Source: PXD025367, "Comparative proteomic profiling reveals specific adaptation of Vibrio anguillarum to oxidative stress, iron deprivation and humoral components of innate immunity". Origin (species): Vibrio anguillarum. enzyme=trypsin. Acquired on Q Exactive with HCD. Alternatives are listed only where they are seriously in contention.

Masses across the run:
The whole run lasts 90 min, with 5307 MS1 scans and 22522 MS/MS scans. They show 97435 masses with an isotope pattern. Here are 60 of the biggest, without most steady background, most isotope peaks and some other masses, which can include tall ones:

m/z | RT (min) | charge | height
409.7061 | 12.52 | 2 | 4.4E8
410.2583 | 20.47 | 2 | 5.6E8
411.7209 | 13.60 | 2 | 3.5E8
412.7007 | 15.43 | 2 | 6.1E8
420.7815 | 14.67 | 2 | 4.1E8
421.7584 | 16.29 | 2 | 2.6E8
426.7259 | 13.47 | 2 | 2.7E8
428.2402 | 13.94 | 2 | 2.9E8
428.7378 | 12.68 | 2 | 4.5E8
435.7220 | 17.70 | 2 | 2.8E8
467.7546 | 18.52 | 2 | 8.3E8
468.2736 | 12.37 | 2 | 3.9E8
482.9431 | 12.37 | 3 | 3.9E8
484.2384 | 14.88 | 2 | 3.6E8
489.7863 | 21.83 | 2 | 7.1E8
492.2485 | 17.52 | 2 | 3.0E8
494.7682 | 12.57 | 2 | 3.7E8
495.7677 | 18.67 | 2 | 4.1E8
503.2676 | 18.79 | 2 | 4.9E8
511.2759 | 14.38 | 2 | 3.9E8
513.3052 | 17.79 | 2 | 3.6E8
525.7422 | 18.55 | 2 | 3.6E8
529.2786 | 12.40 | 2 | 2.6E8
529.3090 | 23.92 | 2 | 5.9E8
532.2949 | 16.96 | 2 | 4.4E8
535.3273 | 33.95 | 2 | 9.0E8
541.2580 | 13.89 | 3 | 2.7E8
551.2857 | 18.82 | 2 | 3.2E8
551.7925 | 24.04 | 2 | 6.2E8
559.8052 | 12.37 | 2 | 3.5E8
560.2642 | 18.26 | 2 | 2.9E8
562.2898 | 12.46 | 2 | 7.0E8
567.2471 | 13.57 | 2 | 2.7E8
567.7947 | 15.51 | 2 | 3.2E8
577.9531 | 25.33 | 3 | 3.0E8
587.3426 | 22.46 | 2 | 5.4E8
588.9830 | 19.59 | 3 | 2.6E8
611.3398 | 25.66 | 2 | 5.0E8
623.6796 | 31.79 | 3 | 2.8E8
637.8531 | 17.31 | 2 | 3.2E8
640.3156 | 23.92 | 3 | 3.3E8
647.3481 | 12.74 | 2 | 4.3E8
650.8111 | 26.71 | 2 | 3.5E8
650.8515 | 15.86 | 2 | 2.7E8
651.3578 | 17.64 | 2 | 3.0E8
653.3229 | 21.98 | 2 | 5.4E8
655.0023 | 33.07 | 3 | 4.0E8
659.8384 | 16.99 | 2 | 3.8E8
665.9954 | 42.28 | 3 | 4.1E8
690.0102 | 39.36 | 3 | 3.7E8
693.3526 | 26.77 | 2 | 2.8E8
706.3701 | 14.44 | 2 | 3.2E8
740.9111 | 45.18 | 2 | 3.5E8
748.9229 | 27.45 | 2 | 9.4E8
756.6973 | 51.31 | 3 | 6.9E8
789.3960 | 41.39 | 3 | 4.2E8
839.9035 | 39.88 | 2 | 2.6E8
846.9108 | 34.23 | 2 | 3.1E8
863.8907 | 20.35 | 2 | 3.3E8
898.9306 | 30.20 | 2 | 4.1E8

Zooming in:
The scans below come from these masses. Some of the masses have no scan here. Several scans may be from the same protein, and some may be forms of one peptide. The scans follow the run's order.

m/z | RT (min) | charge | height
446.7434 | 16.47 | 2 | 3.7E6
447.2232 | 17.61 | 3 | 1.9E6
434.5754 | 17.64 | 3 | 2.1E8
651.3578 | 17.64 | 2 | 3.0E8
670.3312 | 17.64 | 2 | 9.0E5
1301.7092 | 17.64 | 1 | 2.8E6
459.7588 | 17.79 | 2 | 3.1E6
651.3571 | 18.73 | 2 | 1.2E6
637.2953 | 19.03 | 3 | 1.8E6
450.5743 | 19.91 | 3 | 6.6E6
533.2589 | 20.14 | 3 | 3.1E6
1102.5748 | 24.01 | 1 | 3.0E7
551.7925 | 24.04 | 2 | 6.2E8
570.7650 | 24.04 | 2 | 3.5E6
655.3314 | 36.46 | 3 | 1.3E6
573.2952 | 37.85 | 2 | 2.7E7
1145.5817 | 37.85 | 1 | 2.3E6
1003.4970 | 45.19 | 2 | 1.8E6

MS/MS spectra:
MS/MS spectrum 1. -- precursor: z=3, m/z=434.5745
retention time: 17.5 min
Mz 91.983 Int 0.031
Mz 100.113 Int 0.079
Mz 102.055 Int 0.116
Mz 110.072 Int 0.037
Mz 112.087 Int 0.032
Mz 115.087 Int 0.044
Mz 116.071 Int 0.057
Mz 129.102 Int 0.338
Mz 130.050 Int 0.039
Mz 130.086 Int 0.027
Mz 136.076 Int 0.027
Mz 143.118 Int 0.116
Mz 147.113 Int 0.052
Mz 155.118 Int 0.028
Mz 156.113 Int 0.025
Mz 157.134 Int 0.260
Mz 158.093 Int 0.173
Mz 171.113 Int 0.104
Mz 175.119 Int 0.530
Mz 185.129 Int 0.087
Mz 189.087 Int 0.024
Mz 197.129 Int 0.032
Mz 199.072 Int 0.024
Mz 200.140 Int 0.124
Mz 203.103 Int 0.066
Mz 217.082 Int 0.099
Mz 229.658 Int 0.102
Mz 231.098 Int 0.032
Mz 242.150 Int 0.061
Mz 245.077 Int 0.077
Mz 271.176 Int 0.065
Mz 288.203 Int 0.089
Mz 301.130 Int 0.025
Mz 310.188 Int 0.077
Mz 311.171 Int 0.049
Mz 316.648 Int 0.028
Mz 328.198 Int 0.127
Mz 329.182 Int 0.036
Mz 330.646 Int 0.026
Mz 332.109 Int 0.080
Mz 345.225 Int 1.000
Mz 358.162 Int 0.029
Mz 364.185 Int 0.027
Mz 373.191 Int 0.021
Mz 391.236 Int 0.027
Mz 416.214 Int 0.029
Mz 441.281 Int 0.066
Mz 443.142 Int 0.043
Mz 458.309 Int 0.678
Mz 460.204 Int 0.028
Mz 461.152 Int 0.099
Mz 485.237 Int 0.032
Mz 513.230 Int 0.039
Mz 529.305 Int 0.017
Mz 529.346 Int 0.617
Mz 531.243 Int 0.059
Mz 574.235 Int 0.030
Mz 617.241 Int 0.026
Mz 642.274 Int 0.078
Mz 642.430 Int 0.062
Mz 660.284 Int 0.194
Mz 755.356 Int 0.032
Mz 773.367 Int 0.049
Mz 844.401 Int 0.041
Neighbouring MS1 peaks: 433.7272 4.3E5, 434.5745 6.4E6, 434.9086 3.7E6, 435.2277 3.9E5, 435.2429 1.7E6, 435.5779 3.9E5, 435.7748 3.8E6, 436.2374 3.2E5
Matches: {"AKSEDELALGLR": "good"}
Fragment annotation: E immonium = 102.055; R-NH3 immonium = 112.087; int(LG-CO) = 143.118; int(LA-CO) = 157.134; y1-NH3 = 158.093; int(LG) = 171.113; y1 = 175.119; int(LA) = 185.129; int(SE-CO) = 189.087; int(SE-H2O) = 199.072; b2 = 200.140; int(SE) = 217.082; y4++ = 229.658; int(ALG) = 242.150; int(ED) = 245.077; y2-NH3 = 271.176; y2 = 288.203; y3-NH3 = 328.198; b6++ = 330.646; int(SED) = 332.109; y3 = 345.225; int(DEL) = 358.162; b4 = 416.214; y4-NH3 = 441.281; y4 = 458.309; int(KSED) = 460.204; int(SEDE) = 461.152; b5-H2O = 513.230; y5 = 529.346; b5 = 531.243; b6-H2O = 642.274; y6 = 642.430; b6 = 660.284; b7-H2O = 755.356; b7 = 773.367; b8 = 844.401

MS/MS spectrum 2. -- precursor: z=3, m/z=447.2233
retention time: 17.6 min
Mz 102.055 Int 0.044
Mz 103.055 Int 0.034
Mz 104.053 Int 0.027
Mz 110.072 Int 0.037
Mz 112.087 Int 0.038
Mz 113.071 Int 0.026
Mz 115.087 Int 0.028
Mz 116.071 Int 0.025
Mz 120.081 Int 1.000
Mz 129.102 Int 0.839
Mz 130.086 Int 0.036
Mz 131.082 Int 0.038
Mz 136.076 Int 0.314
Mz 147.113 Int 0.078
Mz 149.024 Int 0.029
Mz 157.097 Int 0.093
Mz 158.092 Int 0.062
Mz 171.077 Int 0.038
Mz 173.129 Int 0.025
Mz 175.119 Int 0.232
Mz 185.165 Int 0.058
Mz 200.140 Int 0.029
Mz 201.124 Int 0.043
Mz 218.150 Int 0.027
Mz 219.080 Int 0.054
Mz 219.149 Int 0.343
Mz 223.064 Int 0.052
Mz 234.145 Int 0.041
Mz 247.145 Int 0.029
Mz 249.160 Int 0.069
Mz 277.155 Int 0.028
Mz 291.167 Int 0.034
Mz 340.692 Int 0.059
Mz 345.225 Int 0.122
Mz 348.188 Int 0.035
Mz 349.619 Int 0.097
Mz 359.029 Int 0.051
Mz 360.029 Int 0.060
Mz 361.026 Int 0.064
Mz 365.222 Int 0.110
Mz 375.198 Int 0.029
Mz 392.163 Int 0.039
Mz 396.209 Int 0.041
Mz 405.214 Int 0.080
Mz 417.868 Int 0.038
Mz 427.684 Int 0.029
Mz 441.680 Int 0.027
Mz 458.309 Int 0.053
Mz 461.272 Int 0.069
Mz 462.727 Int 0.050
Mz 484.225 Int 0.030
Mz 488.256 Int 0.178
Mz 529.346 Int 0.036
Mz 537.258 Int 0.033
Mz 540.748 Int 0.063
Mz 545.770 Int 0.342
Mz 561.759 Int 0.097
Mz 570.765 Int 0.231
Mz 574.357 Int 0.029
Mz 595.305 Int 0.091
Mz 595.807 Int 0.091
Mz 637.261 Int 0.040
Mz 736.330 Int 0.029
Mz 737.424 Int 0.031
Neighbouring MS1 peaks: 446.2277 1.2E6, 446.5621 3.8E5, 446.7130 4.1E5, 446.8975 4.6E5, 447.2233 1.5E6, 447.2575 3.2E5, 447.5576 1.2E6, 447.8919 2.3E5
Relative to scan 1, the neutral mass is about 37.95 Da heavier. Recurring here: scan 1's b2, y1, y3, y4 and y5. Moved by the same mass, divided by the ion's charge: that scan's b6++ to 349.619.
Matches: {"AKSEDELALGLR with a calcium ion in place of two protons (+37.947 Da); the site is not settled": "good"}
Fragment annotation: E immonium = 102.055; R-NH3 immonium = 112.087; y1-NH3 = 158.092; y1 = 175.119; b2 = 200.140; y3 = 345.225; b6++ = 349.619; b8++ = 441.680; y4 = 458.309; y8++ = 462.727; y5 = 529.346; y10-H2O++ = 561.759; y10++ = 570.765

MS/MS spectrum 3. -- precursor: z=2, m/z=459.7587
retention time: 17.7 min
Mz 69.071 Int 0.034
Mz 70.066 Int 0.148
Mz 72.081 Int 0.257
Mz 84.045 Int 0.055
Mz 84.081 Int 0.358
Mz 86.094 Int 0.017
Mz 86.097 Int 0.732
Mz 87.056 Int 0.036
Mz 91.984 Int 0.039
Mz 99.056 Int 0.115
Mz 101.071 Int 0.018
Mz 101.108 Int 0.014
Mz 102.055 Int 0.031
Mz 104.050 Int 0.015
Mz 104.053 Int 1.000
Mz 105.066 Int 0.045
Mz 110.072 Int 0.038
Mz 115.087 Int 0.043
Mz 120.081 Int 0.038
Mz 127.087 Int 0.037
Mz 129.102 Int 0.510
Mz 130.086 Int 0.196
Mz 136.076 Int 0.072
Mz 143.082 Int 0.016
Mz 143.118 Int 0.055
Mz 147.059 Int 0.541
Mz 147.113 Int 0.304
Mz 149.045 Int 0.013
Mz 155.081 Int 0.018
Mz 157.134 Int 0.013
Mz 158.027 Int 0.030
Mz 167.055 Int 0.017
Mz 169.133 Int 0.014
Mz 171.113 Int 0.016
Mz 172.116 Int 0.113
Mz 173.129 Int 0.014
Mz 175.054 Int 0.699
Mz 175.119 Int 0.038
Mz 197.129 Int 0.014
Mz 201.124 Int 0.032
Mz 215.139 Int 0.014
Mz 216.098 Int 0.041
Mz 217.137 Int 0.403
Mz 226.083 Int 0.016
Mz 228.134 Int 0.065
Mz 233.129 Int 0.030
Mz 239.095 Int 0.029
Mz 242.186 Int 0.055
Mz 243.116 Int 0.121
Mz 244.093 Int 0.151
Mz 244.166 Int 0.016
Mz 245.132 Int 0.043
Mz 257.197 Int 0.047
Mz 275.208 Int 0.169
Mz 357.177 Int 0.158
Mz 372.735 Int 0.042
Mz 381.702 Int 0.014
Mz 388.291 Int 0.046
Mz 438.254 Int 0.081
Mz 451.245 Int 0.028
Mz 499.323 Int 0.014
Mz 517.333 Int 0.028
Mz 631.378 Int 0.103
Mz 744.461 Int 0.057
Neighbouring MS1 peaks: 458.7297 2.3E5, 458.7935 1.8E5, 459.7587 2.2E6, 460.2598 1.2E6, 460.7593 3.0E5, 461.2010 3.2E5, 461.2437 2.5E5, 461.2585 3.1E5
Matches: {"[+43.0058]-MINEIKK": "good"}
Fragment annotation: E-H2O immonium = 84.045; K-NH3 immonium = 84.081; L/I immonium = 86.097; N immonium = 87.056; K immonium = 101.108; E immonium = 102.055; M immonium = 104.053; y1-H2O = 129.102; y1-NH3 = 130.086; a1 = 147.059; y1 = 147.113; b1 = 175.054; int(NE-CO) = 216.098; int(NE-H2O) = 226.083; int(IN) = 228.134; int(IK) = 242.186; int(NE) = 244.093; y2-H2O = 257.197; y2 = 275.208; int(INE) = 357.177; y6++ = 372.735; y3 = 388.291; p-NH3++ = 451.245; y4-H2O = 499.323; y4 = 517.333; y5 = 631.378; y6 = 744.461

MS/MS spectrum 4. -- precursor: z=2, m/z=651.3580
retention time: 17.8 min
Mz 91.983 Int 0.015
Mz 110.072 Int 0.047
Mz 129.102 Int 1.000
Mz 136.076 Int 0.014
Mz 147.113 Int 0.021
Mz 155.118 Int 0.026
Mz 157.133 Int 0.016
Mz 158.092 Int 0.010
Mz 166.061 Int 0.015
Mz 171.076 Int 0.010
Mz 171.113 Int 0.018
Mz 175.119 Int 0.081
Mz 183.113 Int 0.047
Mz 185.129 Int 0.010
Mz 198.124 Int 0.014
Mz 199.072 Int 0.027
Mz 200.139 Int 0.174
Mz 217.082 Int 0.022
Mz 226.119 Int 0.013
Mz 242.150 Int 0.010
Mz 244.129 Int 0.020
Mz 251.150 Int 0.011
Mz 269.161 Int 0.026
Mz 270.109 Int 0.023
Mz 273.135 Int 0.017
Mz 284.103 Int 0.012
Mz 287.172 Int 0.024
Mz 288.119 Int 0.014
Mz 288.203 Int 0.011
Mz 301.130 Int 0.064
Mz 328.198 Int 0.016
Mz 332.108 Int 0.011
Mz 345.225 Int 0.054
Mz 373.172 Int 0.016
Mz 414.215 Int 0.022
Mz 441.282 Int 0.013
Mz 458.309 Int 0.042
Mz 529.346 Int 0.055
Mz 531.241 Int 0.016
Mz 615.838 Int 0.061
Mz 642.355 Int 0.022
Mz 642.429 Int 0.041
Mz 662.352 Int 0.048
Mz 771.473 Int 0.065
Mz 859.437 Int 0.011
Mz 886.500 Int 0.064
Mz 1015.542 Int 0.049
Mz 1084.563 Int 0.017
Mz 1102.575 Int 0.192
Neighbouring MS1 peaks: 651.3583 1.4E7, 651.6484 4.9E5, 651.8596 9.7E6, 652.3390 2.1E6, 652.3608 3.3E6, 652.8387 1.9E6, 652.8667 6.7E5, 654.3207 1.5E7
The same neutral mass as scan 1, at another charge and at about the same time. The peaks in common include that scan's b2, b5, y1, y2, y3, y4, y5 and y6.
Matches: {"AKSEDELALGLR": "firm"}
Fragment annotation: int(LA-CO) = 157.133; y1-NH3 = 158.092; int(LG) = 171.113; y1 = 175.119; b2-NH3 = 183.113; int(LA) = 185.129; int(SE-H2O) = 199.072; b2 = 200.139; int(SE) = 217.082; int(ALG) = 242.150; b3-H2O = 269.161; b3 = 287.172; y2 = 288.203; y3-NH3 = 328.198; int(SED) = 332.108; y3 = 345.225; y4-NH3 = 441.282; y4 = 458.309; y5 = 529.346; b5 = 531.241; y11++ = 615.838; p-H2O++ = 642.355; y6 = 642.429; y7 = 771.473; y8 = 886.500; y9 = 1015.542; y10-H2O = 1084.563; y10 = 1102.575

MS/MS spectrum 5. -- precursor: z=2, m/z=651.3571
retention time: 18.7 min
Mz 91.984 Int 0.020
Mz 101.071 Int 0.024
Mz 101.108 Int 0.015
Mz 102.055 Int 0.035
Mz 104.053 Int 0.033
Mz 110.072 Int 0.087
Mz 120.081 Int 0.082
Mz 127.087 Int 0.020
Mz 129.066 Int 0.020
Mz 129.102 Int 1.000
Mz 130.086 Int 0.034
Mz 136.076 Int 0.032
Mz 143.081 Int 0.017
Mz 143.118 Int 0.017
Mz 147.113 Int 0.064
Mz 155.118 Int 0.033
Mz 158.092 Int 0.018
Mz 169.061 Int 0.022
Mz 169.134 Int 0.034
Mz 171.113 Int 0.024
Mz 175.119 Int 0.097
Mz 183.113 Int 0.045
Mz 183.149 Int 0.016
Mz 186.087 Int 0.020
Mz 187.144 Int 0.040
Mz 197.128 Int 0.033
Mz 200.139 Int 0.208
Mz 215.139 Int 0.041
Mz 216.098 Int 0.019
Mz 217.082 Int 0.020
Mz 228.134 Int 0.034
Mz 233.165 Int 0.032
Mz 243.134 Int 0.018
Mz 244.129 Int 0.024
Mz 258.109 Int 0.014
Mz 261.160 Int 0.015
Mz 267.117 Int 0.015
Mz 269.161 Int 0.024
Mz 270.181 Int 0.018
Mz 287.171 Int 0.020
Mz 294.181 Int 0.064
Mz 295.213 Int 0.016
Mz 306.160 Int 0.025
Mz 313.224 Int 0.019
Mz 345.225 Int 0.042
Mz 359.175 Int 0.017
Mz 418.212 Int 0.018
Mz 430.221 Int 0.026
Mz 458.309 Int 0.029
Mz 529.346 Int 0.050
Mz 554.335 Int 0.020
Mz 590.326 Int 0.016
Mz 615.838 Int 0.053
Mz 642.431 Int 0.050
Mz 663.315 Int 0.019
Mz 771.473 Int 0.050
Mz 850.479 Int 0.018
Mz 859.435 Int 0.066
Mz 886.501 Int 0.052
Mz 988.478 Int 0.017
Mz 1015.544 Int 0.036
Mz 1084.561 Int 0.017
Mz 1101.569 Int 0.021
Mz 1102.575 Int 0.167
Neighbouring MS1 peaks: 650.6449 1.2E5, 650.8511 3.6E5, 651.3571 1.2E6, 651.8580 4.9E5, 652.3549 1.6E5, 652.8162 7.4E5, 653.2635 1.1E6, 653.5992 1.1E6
Same precursor as scan 4. Recurring here: that scan's y4, y5, y6, y7, y8, y9, y10 and y11++.
Matches: {"AKSEDELALGLR": "firm"}
Fragment annotation: K immonium = 101.108; E immonium = 102.055; y1-NH3 = 158.092; y1 = 175.119; b2-NH3 = 183.113; b2 = 200.139; b3-H2O = 269.161; b3 = 287.171; y3 = 345.225; y4 = 458.309; y5 = 529.346; y11++ = 615.838; y6 = 642.431; y7 = 771.473; y8 = 886.501; y9 = 1015.544; y10-H2O = 1084.561; y10 = 1102.575

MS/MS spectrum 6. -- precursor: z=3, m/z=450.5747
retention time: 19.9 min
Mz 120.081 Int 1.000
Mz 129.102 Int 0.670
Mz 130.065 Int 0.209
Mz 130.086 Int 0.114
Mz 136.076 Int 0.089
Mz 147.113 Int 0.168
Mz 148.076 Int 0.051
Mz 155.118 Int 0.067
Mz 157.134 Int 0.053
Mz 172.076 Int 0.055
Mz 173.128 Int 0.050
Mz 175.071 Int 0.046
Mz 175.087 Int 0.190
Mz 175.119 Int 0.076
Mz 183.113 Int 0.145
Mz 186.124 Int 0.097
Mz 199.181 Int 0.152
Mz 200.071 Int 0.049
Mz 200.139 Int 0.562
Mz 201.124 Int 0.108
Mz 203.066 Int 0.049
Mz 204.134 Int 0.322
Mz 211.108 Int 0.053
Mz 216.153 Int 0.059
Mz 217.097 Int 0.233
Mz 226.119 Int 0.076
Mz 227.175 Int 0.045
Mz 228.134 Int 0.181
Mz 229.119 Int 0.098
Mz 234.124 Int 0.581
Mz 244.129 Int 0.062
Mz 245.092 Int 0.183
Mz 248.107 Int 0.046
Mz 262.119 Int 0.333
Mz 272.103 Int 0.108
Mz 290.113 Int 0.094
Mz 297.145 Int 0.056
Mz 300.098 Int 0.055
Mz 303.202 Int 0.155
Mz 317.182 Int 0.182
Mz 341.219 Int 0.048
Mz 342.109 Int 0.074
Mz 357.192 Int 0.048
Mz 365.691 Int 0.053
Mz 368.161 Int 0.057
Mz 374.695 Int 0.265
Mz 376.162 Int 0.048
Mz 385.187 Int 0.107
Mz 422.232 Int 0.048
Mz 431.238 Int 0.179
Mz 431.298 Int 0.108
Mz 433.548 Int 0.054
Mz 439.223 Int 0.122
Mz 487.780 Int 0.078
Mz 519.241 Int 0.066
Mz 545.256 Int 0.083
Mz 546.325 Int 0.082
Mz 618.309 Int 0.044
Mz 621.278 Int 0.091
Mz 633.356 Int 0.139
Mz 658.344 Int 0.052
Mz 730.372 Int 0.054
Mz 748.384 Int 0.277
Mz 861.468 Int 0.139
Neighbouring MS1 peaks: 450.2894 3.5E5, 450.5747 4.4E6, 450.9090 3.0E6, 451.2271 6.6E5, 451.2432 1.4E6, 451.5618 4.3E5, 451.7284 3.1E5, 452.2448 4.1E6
Matches: {"NFNLLDSDKVGK": "firm"}
Fragment annotation: F immonium = 120.081; y1-H2O = 129.102; y1-NH3 = 130.086; y1 = 147.113; int(DS-CO) = 175.071; y2-H2O = 186.124; int(LL-CO) = 199.181; int(NL-CO) = 200.139; int(LD-CO) = 201.124; int(DS) = 203.066; y2 = 204.134; y4++ = 216.153; int(LL) = 227.175; int(NL) = 228.134; int(LD) = 229.119; a2 = 234.124; int(DK) = 244.129; b2-NH3 = 245.092; b2 = 262.119; y3 = 303.202; y6++ = 317.182; int(NLL) = 341.219; y7-H2O++ = 365.691; y7++ = 374.695; b3 = 376.162; y8-H2O++ = 422.232; y8++ = 431.238; y4 = 431.298; y9++ = 487.780; y5 = 546.325; y6 = 633.356; y7-H2O = 730.372; y7 = 748.384; y8 = 861.468

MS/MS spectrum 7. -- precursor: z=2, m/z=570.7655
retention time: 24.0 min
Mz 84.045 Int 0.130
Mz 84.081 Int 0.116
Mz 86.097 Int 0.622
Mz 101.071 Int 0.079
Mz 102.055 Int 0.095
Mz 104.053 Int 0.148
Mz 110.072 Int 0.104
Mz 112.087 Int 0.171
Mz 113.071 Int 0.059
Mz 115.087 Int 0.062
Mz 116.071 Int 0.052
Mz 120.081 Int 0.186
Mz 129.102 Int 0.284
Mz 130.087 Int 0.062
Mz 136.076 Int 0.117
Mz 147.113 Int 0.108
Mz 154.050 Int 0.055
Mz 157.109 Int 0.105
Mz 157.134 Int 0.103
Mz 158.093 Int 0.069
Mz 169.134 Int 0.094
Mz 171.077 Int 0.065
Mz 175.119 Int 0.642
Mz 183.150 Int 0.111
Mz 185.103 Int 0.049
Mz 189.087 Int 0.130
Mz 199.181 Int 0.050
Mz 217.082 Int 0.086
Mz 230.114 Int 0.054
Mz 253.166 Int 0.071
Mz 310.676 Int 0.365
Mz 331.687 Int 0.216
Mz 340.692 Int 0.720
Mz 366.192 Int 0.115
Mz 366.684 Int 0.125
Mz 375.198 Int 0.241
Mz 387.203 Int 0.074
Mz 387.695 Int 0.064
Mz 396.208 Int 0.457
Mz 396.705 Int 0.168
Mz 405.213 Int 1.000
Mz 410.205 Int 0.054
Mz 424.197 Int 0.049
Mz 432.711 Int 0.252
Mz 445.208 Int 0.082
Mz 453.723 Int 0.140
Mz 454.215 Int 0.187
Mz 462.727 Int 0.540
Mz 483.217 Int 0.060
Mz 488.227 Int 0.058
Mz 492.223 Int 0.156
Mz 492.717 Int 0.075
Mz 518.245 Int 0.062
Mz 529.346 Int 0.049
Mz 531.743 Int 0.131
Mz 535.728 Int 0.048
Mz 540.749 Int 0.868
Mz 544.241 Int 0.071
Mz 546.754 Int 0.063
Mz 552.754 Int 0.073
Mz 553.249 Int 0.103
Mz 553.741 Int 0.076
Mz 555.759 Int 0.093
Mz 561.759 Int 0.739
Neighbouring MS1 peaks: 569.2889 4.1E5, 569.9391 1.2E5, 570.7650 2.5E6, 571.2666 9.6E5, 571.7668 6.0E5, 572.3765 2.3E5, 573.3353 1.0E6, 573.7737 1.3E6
Matches: no reliable match

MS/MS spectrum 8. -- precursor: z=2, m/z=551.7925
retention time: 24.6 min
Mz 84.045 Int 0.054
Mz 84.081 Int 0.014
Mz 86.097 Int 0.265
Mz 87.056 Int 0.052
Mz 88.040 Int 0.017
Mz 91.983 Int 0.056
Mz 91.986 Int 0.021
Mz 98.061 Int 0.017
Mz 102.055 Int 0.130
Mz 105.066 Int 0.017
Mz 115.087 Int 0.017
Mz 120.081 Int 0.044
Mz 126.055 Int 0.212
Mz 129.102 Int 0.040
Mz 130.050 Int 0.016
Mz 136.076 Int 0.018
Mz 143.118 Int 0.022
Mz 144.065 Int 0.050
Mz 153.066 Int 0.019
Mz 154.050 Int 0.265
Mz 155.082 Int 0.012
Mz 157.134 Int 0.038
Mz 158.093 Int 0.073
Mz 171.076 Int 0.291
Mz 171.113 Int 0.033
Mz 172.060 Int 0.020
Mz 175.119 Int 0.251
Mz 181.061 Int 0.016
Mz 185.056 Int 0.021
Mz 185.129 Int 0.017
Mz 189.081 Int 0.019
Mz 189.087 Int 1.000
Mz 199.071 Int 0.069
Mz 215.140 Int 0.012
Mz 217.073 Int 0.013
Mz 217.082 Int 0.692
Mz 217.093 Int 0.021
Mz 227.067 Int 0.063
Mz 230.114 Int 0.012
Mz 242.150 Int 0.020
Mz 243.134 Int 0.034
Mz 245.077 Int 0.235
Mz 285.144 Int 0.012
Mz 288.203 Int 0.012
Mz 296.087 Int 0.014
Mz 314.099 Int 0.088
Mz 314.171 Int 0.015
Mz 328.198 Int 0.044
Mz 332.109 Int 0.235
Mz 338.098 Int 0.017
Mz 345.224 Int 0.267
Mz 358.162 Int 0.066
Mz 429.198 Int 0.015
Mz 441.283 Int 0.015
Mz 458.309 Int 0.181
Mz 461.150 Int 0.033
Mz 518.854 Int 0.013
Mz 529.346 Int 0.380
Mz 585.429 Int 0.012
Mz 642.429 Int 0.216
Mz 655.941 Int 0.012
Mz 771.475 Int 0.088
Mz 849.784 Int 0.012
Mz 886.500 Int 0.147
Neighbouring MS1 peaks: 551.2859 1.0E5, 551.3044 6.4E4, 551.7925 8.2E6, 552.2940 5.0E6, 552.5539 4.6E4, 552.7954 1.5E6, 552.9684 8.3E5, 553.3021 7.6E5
Compared with scan 5, the neutral mass is about 199.13 Da lighter. Recurring here: that scan's y1, y3, y4, y5, y6, y7 and y8.
Matches: {"SEDELALGLR": "firm"}
Fragment annotation: E-H2O immonium = 84.045; L/I immonium = 86.097; D immonium = 88.040; E immonium = 102.055; int(LG-CO) = 143.118; int(LA-CO) = 157.134; y1-NH3 = 158.093; int(LG) = 171.113; y1 = 175.119; int(LA) = 185.129; a2 = 189.087; b2-H2O = 199.071; int(EL-CO) = 215.140; b2 = 217.082; int(ED-H2O) = 227.067; int(ALG) = 242.150; int(EL) = 243.134; int(ED) = 245.077; y2 = 288.203; b3-H2O = 314.099; int(ELA) = 314.171; y3-NH3 = 328.198; b3 = 332.109; y3 = 345.224; int(DEL) = 358.162; int(DELA) = 429.198; y4-NH3 = 441.283; y4 = 458.309; b4 = 461.150; y5 = 529.346; y6 = 642.429; y7 = 771.475; y8 = 886.500

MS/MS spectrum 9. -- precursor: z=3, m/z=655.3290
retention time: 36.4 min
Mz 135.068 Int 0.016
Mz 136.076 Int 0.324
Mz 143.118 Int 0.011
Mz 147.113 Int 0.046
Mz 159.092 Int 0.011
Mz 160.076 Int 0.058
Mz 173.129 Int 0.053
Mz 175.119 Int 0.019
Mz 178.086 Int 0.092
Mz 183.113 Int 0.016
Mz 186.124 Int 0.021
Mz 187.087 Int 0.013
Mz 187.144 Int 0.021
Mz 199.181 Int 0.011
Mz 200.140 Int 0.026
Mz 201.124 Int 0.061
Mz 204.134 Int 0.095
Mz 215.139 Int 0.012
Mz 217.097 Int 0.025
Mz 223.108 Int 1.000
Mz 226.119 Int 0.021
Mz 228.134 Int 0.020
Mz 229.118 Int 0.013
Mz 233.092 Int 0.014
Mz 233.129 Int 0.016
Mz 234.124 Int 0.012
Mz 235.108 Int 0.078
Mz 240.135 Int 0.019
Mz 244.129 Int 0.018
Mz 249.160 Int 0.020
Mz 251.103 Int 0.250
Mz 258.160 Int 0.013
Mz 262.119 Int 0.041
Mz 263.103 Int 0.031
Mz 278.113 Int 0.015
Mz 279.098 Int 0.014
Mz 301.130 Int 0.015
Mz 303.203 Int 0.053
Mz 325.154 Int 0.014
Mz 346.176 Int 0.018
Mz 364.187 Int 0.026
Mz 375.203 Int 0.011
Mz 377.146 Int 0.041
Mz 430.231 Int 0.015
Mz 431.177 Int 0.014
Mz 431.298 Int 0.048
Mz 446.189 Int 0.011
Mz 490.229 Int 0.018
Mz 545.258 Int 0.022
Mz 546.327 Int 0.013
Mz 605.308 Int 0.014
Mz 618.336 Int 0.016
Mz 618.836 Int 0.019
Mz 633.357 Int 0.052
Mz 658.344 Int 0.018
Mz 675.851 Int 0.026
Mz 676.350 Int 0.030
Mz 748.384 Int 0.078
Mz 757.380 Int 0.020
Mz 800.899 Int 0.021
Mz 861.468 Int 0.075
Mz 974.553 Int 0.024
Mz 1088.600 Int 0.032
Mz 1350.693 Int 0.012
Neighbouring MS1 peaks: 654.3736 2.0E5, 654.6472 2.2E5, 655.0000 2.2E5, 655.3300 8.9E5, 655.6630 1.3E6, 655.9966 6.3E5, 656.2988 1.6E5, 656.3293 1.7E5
Relative to scan 6, this peptide measures about 614.26 Da heavier. Shared peaks include scan 6's y1, y2, y3, y4, y5, y6, y7 and y8.
Matches: {"SYISYN[+0.9840]FNLLDSDKVGK": "good"}
Fragment annotation: Y immonium = 136.076; y1 = 147.113; int(IS-CO) = 173.129; int(IS-H2O) = 183.113; y2-H2O = 186.124; int(NL-CO) = 200.140; int(IS) = 201.124; y2 = 204.134; a2 = 223.108; int(NL) = 228.134; int(LD) = 229.118; b2-H2O = 233.092; int(FN-CO) = 234.124; int(N[+0.9840]F-CO) = 235.108; int(DK) = 244.129; b2 = 251.103; int(FN) = 262.119; int(N[+0.9840]F) = 263.103; int(YN[+0.9840]) = 279.098; y3 = 303.203; b3-H2O = 346.176; b3 = 364.187; int(FNL) = 375.203; int(N[+0.9840]FN) = 377.146; int(SDKV) = 430.231; int(LDSD) = 431.177; y4 = 431.298; int(DSDK) = 446.189; int(N[+0.9840]FNL) = 490.229; y5 = 546.327; y11++ = 618.336; y11++ isotope = 618.836; y6 = 633.357; y12++ = 675.851; y12++ isotope = 676.350; y7 = 748.384; y13++ = 757.380; y14++ = 800.899; y8 = 861.468; y9 = 974.553; y10 = 1088.600; y12 = 1350.693

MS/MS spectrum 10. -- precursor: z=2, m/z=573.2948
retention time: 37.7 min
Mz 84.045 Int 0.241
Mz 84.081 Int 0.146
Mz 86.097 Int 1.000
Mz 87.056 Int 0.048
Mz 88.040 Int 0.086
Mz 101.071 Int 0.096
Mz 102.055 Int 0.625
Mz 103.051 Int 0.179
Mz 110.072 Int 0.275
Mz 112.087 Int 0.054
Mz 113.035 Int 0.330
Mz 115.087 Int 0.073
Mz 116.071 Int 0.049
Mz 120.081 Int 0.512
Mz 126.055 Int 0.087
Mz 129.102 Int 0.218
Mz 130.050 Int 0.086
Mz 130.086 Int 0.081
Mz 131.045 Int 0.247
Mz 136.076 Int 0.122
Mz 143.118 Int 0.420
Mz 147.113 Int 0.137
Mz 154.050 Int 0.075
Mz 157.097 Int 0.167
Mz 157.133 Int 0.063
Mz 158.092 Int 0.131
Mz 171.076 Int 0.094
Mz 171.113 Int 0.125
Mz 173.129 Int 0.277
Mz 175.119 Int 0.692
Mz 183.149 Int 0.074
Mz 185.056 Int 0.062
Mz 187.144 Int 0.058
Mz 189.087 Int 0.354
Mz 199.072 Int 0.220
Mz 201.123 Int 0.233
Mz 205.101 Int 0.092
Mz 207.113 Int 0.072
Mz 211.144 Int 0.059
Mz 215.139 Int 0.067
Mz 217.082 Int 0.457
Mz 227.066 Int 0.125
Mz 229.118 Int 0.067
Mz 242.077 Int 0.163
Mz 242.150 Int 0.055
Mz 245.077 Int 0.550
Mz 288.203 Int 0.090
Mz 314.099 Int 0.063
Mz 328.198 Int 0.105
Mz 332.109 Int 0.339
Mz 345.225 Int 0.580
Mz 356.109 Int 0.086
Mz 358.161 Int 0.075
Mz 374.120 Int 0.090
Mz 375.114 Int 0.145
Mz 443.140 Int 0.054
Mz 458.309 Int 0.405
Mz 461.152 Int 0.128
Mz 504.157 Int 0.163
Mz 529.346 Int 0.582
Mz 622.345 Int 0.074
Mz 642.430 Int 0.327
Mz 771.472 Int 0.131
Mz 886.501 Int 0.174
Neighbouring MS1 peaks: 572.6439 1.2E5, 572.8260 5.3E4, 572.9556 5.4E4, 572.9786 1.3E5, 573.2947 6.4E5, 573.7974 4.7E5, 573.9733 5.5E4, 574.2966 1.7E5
Against scan 8, this peptide measures about 43.00 Da heavier. The peaks in common include that scan's y1, y2, y3, y4, y5, y6, y7 and y8. Moved by the same mass: that scan's b3 to 375.114, b4 to 504.157.
Matches: {"[+43.0058]-SEDELALGLR": "good"}
Fragment annotation: E-H2O immonium = 84.045; L/I immonium = 86.097; D immonium = 88.040; E immonium = 102.055; a1 = 103.051; R-NH3 immonium = 112.087; b1 = 131.045; y1-NH3 = 158.092; y1 = 175.119; b2-H2O = 242.077; int(ALG) = 242.150; y2 = 288.203; y3-NH3 = 328.198; y3 = 345.225; int(EDE-H2O) = 356.109; int(DEL) = 358.161; int(EDE) = 374.120; b3 = 375.114; y4 = 458.309; b4 = 504.157; y5 = 529.346; y6 = 642.430; y7 = 771.472; y8 = 886.501

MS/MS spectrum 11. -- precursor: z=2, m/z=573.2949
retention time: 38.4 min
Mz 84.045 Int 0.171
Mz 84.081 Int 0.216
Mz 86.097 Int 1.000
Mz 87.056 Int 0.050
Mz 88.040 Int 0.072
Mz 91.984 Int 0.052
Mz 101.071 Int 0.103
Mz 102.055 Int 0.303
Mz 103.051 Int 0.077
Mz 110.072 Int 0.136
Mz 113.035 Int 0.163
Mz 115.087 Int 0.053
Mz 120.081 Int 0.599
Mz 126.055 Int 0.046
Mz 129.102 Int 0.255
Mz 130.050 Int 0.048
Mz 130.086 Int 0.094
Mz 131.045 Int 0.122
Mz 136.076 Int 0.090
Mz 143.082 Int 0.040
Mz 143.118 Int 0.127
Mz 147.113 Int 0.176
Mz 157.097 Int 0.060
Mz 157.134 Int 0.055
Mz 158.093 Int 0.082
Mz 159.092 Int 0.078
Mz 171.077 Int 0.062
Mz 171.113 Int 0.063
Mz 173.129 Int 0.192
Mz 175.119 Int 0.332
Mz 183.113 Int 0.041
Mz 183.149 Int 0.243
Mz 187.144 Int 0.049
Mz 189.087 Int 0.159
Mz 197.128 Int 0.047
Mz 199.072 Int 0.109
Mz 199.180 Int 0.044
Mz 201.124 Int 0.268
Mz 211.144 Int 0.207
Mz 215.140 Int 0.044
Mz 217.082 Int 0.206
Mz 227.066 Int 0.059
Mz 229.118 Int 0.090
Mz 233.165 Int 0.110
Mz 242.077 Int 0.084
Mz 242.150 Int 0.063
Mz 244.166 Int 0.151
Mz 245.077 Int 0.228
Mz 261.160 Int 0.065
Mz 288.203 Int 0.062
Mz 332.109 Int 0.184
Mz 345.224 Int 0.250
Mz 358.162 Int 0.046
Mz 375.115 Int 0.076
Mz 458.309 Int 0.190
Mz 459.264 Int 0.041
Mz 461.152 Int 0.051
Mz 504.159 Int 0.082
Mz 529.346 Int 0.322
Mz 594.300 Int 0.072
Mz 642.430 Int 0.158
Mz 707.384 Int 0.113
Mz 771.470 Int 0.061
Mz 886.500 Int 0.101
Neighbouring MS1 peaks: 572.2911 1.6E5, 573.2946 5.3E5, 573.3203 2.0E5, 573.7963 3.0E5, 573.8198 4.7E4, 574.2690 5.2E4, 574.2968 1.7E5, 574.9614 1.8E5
The same precursor as scan 10. The peaks in common include that scan's y1, y2, y3, y4, y5, y6, y7 and y8.
Matches: {"[+43.0058]-SEDELALGLR": "good"}
Fragment annotation: E-H2O immonium = 84.045; L/I immonium = 86.097; D immonium = 88.040; E immonium = 102.055; a1 = 103.051; b1 = 131.045; y1-NH3 = 158.093; y1 = 175.119; b2-H2O = 242.077; int(ALG) = 242.150; y2 = 288.203; y3 = 345.224; int(DEL) = 358.162; b3 = 375.115; y4 = 458.309; b4 = 504.159; y5 = 529.346; y6 = 642.430; y7 = 771.470; y8 = 886.500

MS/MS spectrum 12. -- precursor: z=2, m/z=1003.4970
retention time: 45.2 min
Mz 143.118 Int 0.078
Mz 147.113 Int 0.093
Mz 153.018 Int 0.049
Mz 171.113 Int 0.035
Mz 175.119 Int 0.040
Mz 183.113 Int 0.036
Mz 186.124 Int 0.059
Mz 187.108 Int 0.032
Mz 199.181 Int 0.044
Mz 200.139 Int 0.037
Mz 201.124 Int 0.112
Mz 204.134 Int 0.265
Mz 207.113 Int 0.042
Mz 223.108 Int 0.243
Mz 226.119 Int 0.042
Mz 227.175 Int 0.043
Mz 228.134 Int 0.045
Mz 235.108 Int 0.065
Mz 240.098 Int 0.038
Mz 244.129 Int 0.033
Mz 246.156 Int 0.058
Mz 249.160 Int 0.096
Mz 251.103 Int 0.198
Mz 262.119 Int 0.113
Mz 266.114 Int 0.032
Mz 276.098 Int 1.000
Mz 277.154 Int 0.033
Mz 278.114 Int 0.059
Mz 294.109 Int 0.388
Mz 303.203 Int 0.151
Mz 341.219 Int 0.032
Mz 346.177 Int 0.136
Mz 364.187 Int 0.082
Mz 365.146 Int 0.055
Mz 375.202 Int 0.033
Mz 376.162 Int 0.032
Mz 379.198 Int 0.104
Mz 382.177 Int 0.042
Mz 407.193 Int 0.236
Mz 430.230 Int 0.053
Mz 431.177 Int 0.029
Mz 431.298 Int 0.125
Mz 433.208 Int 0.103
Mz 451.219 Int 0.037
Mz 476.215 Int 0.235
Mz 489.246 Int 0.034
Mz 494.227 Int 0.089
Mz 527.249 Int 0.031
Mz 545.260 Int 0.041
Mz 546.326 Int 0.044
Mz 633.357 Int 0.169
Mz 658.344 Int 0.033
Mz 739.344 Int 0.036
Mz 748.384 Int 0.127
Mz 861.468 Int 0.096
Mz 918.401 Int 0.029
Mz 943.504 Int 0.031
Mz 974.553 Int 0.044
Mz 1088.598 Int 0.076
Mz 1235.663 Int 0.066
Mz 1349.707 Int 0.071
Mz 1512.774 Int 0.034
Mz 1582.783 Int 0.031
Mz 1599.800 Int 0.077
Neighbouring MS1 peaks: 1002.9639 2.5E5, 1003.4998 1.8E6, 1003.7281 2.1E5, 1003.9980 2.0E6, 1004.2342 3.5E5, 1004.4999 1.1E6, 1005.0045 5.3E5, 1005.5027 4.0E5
Compared with scan 9, the neutral mass is about 42.01 Da heavier. The peaks in common include that scan's y3, y4, y5, y6, y7, y8, y9 and y10.
Matches: {"[+43.0058]-SYISYNFNLLDSDKVGK": "good"}
Fragment annotation: y1 = 147.113; int(IS-H2O) = 183.113; y2-H2O = 186.124; y2-NH3 = 187.108; int(LL-CO) = 199.181; int(NL-CO) = 200.139; int(IS) = 201.124; y2 = 204.134; int(SY-CO) = 223.108; int(LL) = 227.175; int(NL) = 228.134; int(DK) = 244.129; int(YI-CO) = 249.160; int(SY) = 251.103; int(NF) = 262.119; a2 = 266.114; b2-H2O = 276.098; int(YI) = 277.154; int(YN) = 278.114; b2 = 294.109; y3 = 303.203; int(NLL) = 341.219; int(YIS-H2O) = 346.177; int(YIS) = 364.187; int(SYN) = 365.146; int(FNL) = 375.202; int(NFN) = 376.162; a3 = 379.198; b3 = 407.193; int(SDKV) = 430.230; int(LDSD) = 431.177; y4 = 431.298; b4-H2O = 476.215; int(NFNL) = 489.246; b4 = 494.227; int(YISY) = 527.249; y5 = 546.326; y6 = 633.357; y7 = 748.384; y8 = 861.468; b7 = 918.401; y9 = 974.553; y10 = 1088.598; y11 = 1235.663; y12 = 1349.707; y13 = 1512.774; y14-NH3 = 1582.783; y14 = 1599.800

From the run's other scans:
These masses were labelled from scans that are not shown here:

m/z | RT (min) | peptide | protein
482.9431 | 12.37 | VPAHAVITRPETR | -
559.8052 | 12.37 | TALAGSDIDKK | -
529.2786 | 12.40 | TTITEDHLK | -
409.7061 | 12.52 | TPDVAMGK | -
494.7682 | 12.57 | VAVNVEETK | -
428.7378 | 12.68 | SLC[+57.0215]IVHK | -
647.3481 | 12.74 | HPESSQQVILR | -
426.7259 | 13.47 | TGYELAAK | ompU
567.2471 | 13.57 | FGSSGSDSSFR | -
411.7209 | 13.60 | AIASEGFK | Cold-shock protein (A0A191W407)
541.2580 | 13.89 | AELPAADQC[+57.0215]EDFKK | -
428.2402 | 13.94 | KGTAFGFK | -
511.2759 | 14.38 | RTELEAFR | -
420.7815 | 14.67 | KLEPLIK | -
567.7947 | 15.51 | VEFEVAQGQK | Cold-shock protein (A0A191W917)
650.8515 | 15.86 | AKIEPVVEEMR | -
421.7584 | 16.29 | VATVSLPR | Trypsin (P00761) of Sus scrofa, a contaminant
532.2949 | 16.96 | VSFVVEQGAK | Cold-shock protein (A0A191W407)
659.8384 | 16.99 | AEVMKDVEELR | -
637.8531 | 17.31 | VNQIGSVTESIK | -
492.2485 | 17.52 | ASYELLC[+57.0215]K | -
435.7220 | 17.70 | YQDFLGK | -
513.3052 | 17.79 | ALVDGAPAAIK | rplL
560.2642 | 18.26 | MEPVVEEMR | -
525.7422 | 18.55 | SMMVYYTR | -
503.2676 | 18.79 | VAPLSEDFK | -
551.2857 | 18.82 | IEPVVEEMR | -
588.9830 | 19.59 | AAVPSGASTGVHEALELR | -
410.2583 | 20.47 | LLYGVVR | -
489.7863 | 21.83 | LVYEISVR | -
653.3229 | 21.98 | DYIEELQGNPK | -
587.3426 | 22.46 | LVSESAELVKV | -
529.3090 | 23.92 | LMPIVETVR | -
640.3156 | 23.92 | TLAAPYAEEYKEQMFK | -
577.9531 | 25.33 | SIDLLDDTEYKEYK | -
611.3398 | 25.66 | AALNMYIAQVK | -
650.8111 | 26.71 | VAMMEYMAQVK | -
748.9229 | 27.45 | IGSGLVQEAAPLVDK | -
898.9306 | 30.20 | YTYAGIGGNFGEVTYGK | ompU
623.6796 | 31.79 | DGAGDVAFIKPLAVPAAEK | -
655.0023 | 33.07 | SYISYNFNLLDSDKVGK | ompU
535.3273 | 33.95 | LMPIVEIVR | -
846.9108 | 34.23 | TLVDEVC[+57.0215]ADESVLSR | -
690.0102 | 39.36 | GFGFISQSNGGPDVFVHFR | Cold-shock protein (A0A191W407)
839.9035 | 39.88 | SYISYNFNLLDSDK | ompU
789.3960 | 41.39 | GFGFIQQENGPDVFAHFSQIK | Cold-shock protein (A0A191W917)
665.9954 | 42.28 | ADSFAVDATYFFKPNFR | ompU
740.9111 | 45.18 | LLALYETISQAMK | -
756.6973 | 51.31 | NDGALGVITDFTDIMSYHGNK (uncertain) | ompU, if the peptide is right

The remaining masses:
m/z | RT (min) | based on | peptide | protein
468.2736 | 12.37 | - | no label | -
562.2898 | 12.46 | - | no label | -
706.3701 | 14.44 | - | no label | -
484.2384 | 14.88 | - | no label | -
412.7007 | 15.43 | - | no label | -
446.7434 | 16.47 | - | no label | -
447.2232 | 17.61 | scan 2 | AKSEDELALGLR with a calcium ion in place of two protons (+37.947 Da); the site is not settled | ompU
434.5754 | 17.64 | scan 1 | AKSEDELALGLR | ompU
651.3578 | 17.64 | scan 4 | AKSEDELALGLR | ompU
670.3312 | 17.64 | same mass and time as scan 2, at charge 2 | AKSEDELALGLR + a calcium ion in place of two protons (+37.947 Da) (site open) | ompU
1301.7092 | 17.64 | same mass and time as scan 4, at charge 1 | AKSEDELALGLR | ompU
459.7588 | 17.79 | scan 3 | [+43.0058]-MINEIKK | frr
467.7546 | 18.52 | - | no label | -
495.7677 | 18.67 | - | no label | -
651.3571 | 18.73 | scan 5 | AKSEDELALGLR | ompU
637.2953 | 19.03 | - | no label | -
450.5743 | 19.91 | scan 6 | NFNLLDSDKVGK | ompU
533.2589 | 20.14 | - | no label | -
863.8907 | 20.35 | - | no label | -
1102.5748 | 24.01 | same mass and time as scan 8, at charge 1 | SEDELALGLR | ompU
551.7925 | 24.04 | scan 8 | SEDELALGLR | ompU
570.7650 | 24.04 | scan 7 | no label | -
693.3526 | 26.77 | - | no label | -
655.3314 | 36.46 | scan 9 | SYISYN[+0.9840]FNLLDSDKVGK | ompU
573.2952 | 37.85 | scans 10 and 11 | [+43.0058]-SEDELALGLR | ompU
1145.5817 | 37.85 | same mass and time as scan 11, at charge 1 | [+43.0058]-SEDELALGLR | ompU
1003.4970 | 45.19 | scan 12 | [+43.0058]-SYISYNFNLLDSDKVGK | ompU

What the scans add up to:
- Scans 1, 2, 4, 5, 6, 8, 9, 10, 11 and 12: 4 peptides of Major outer membrane protein OmpU (ompU, Q8GD13). These scans cover residues 299-327 of its 330 residues.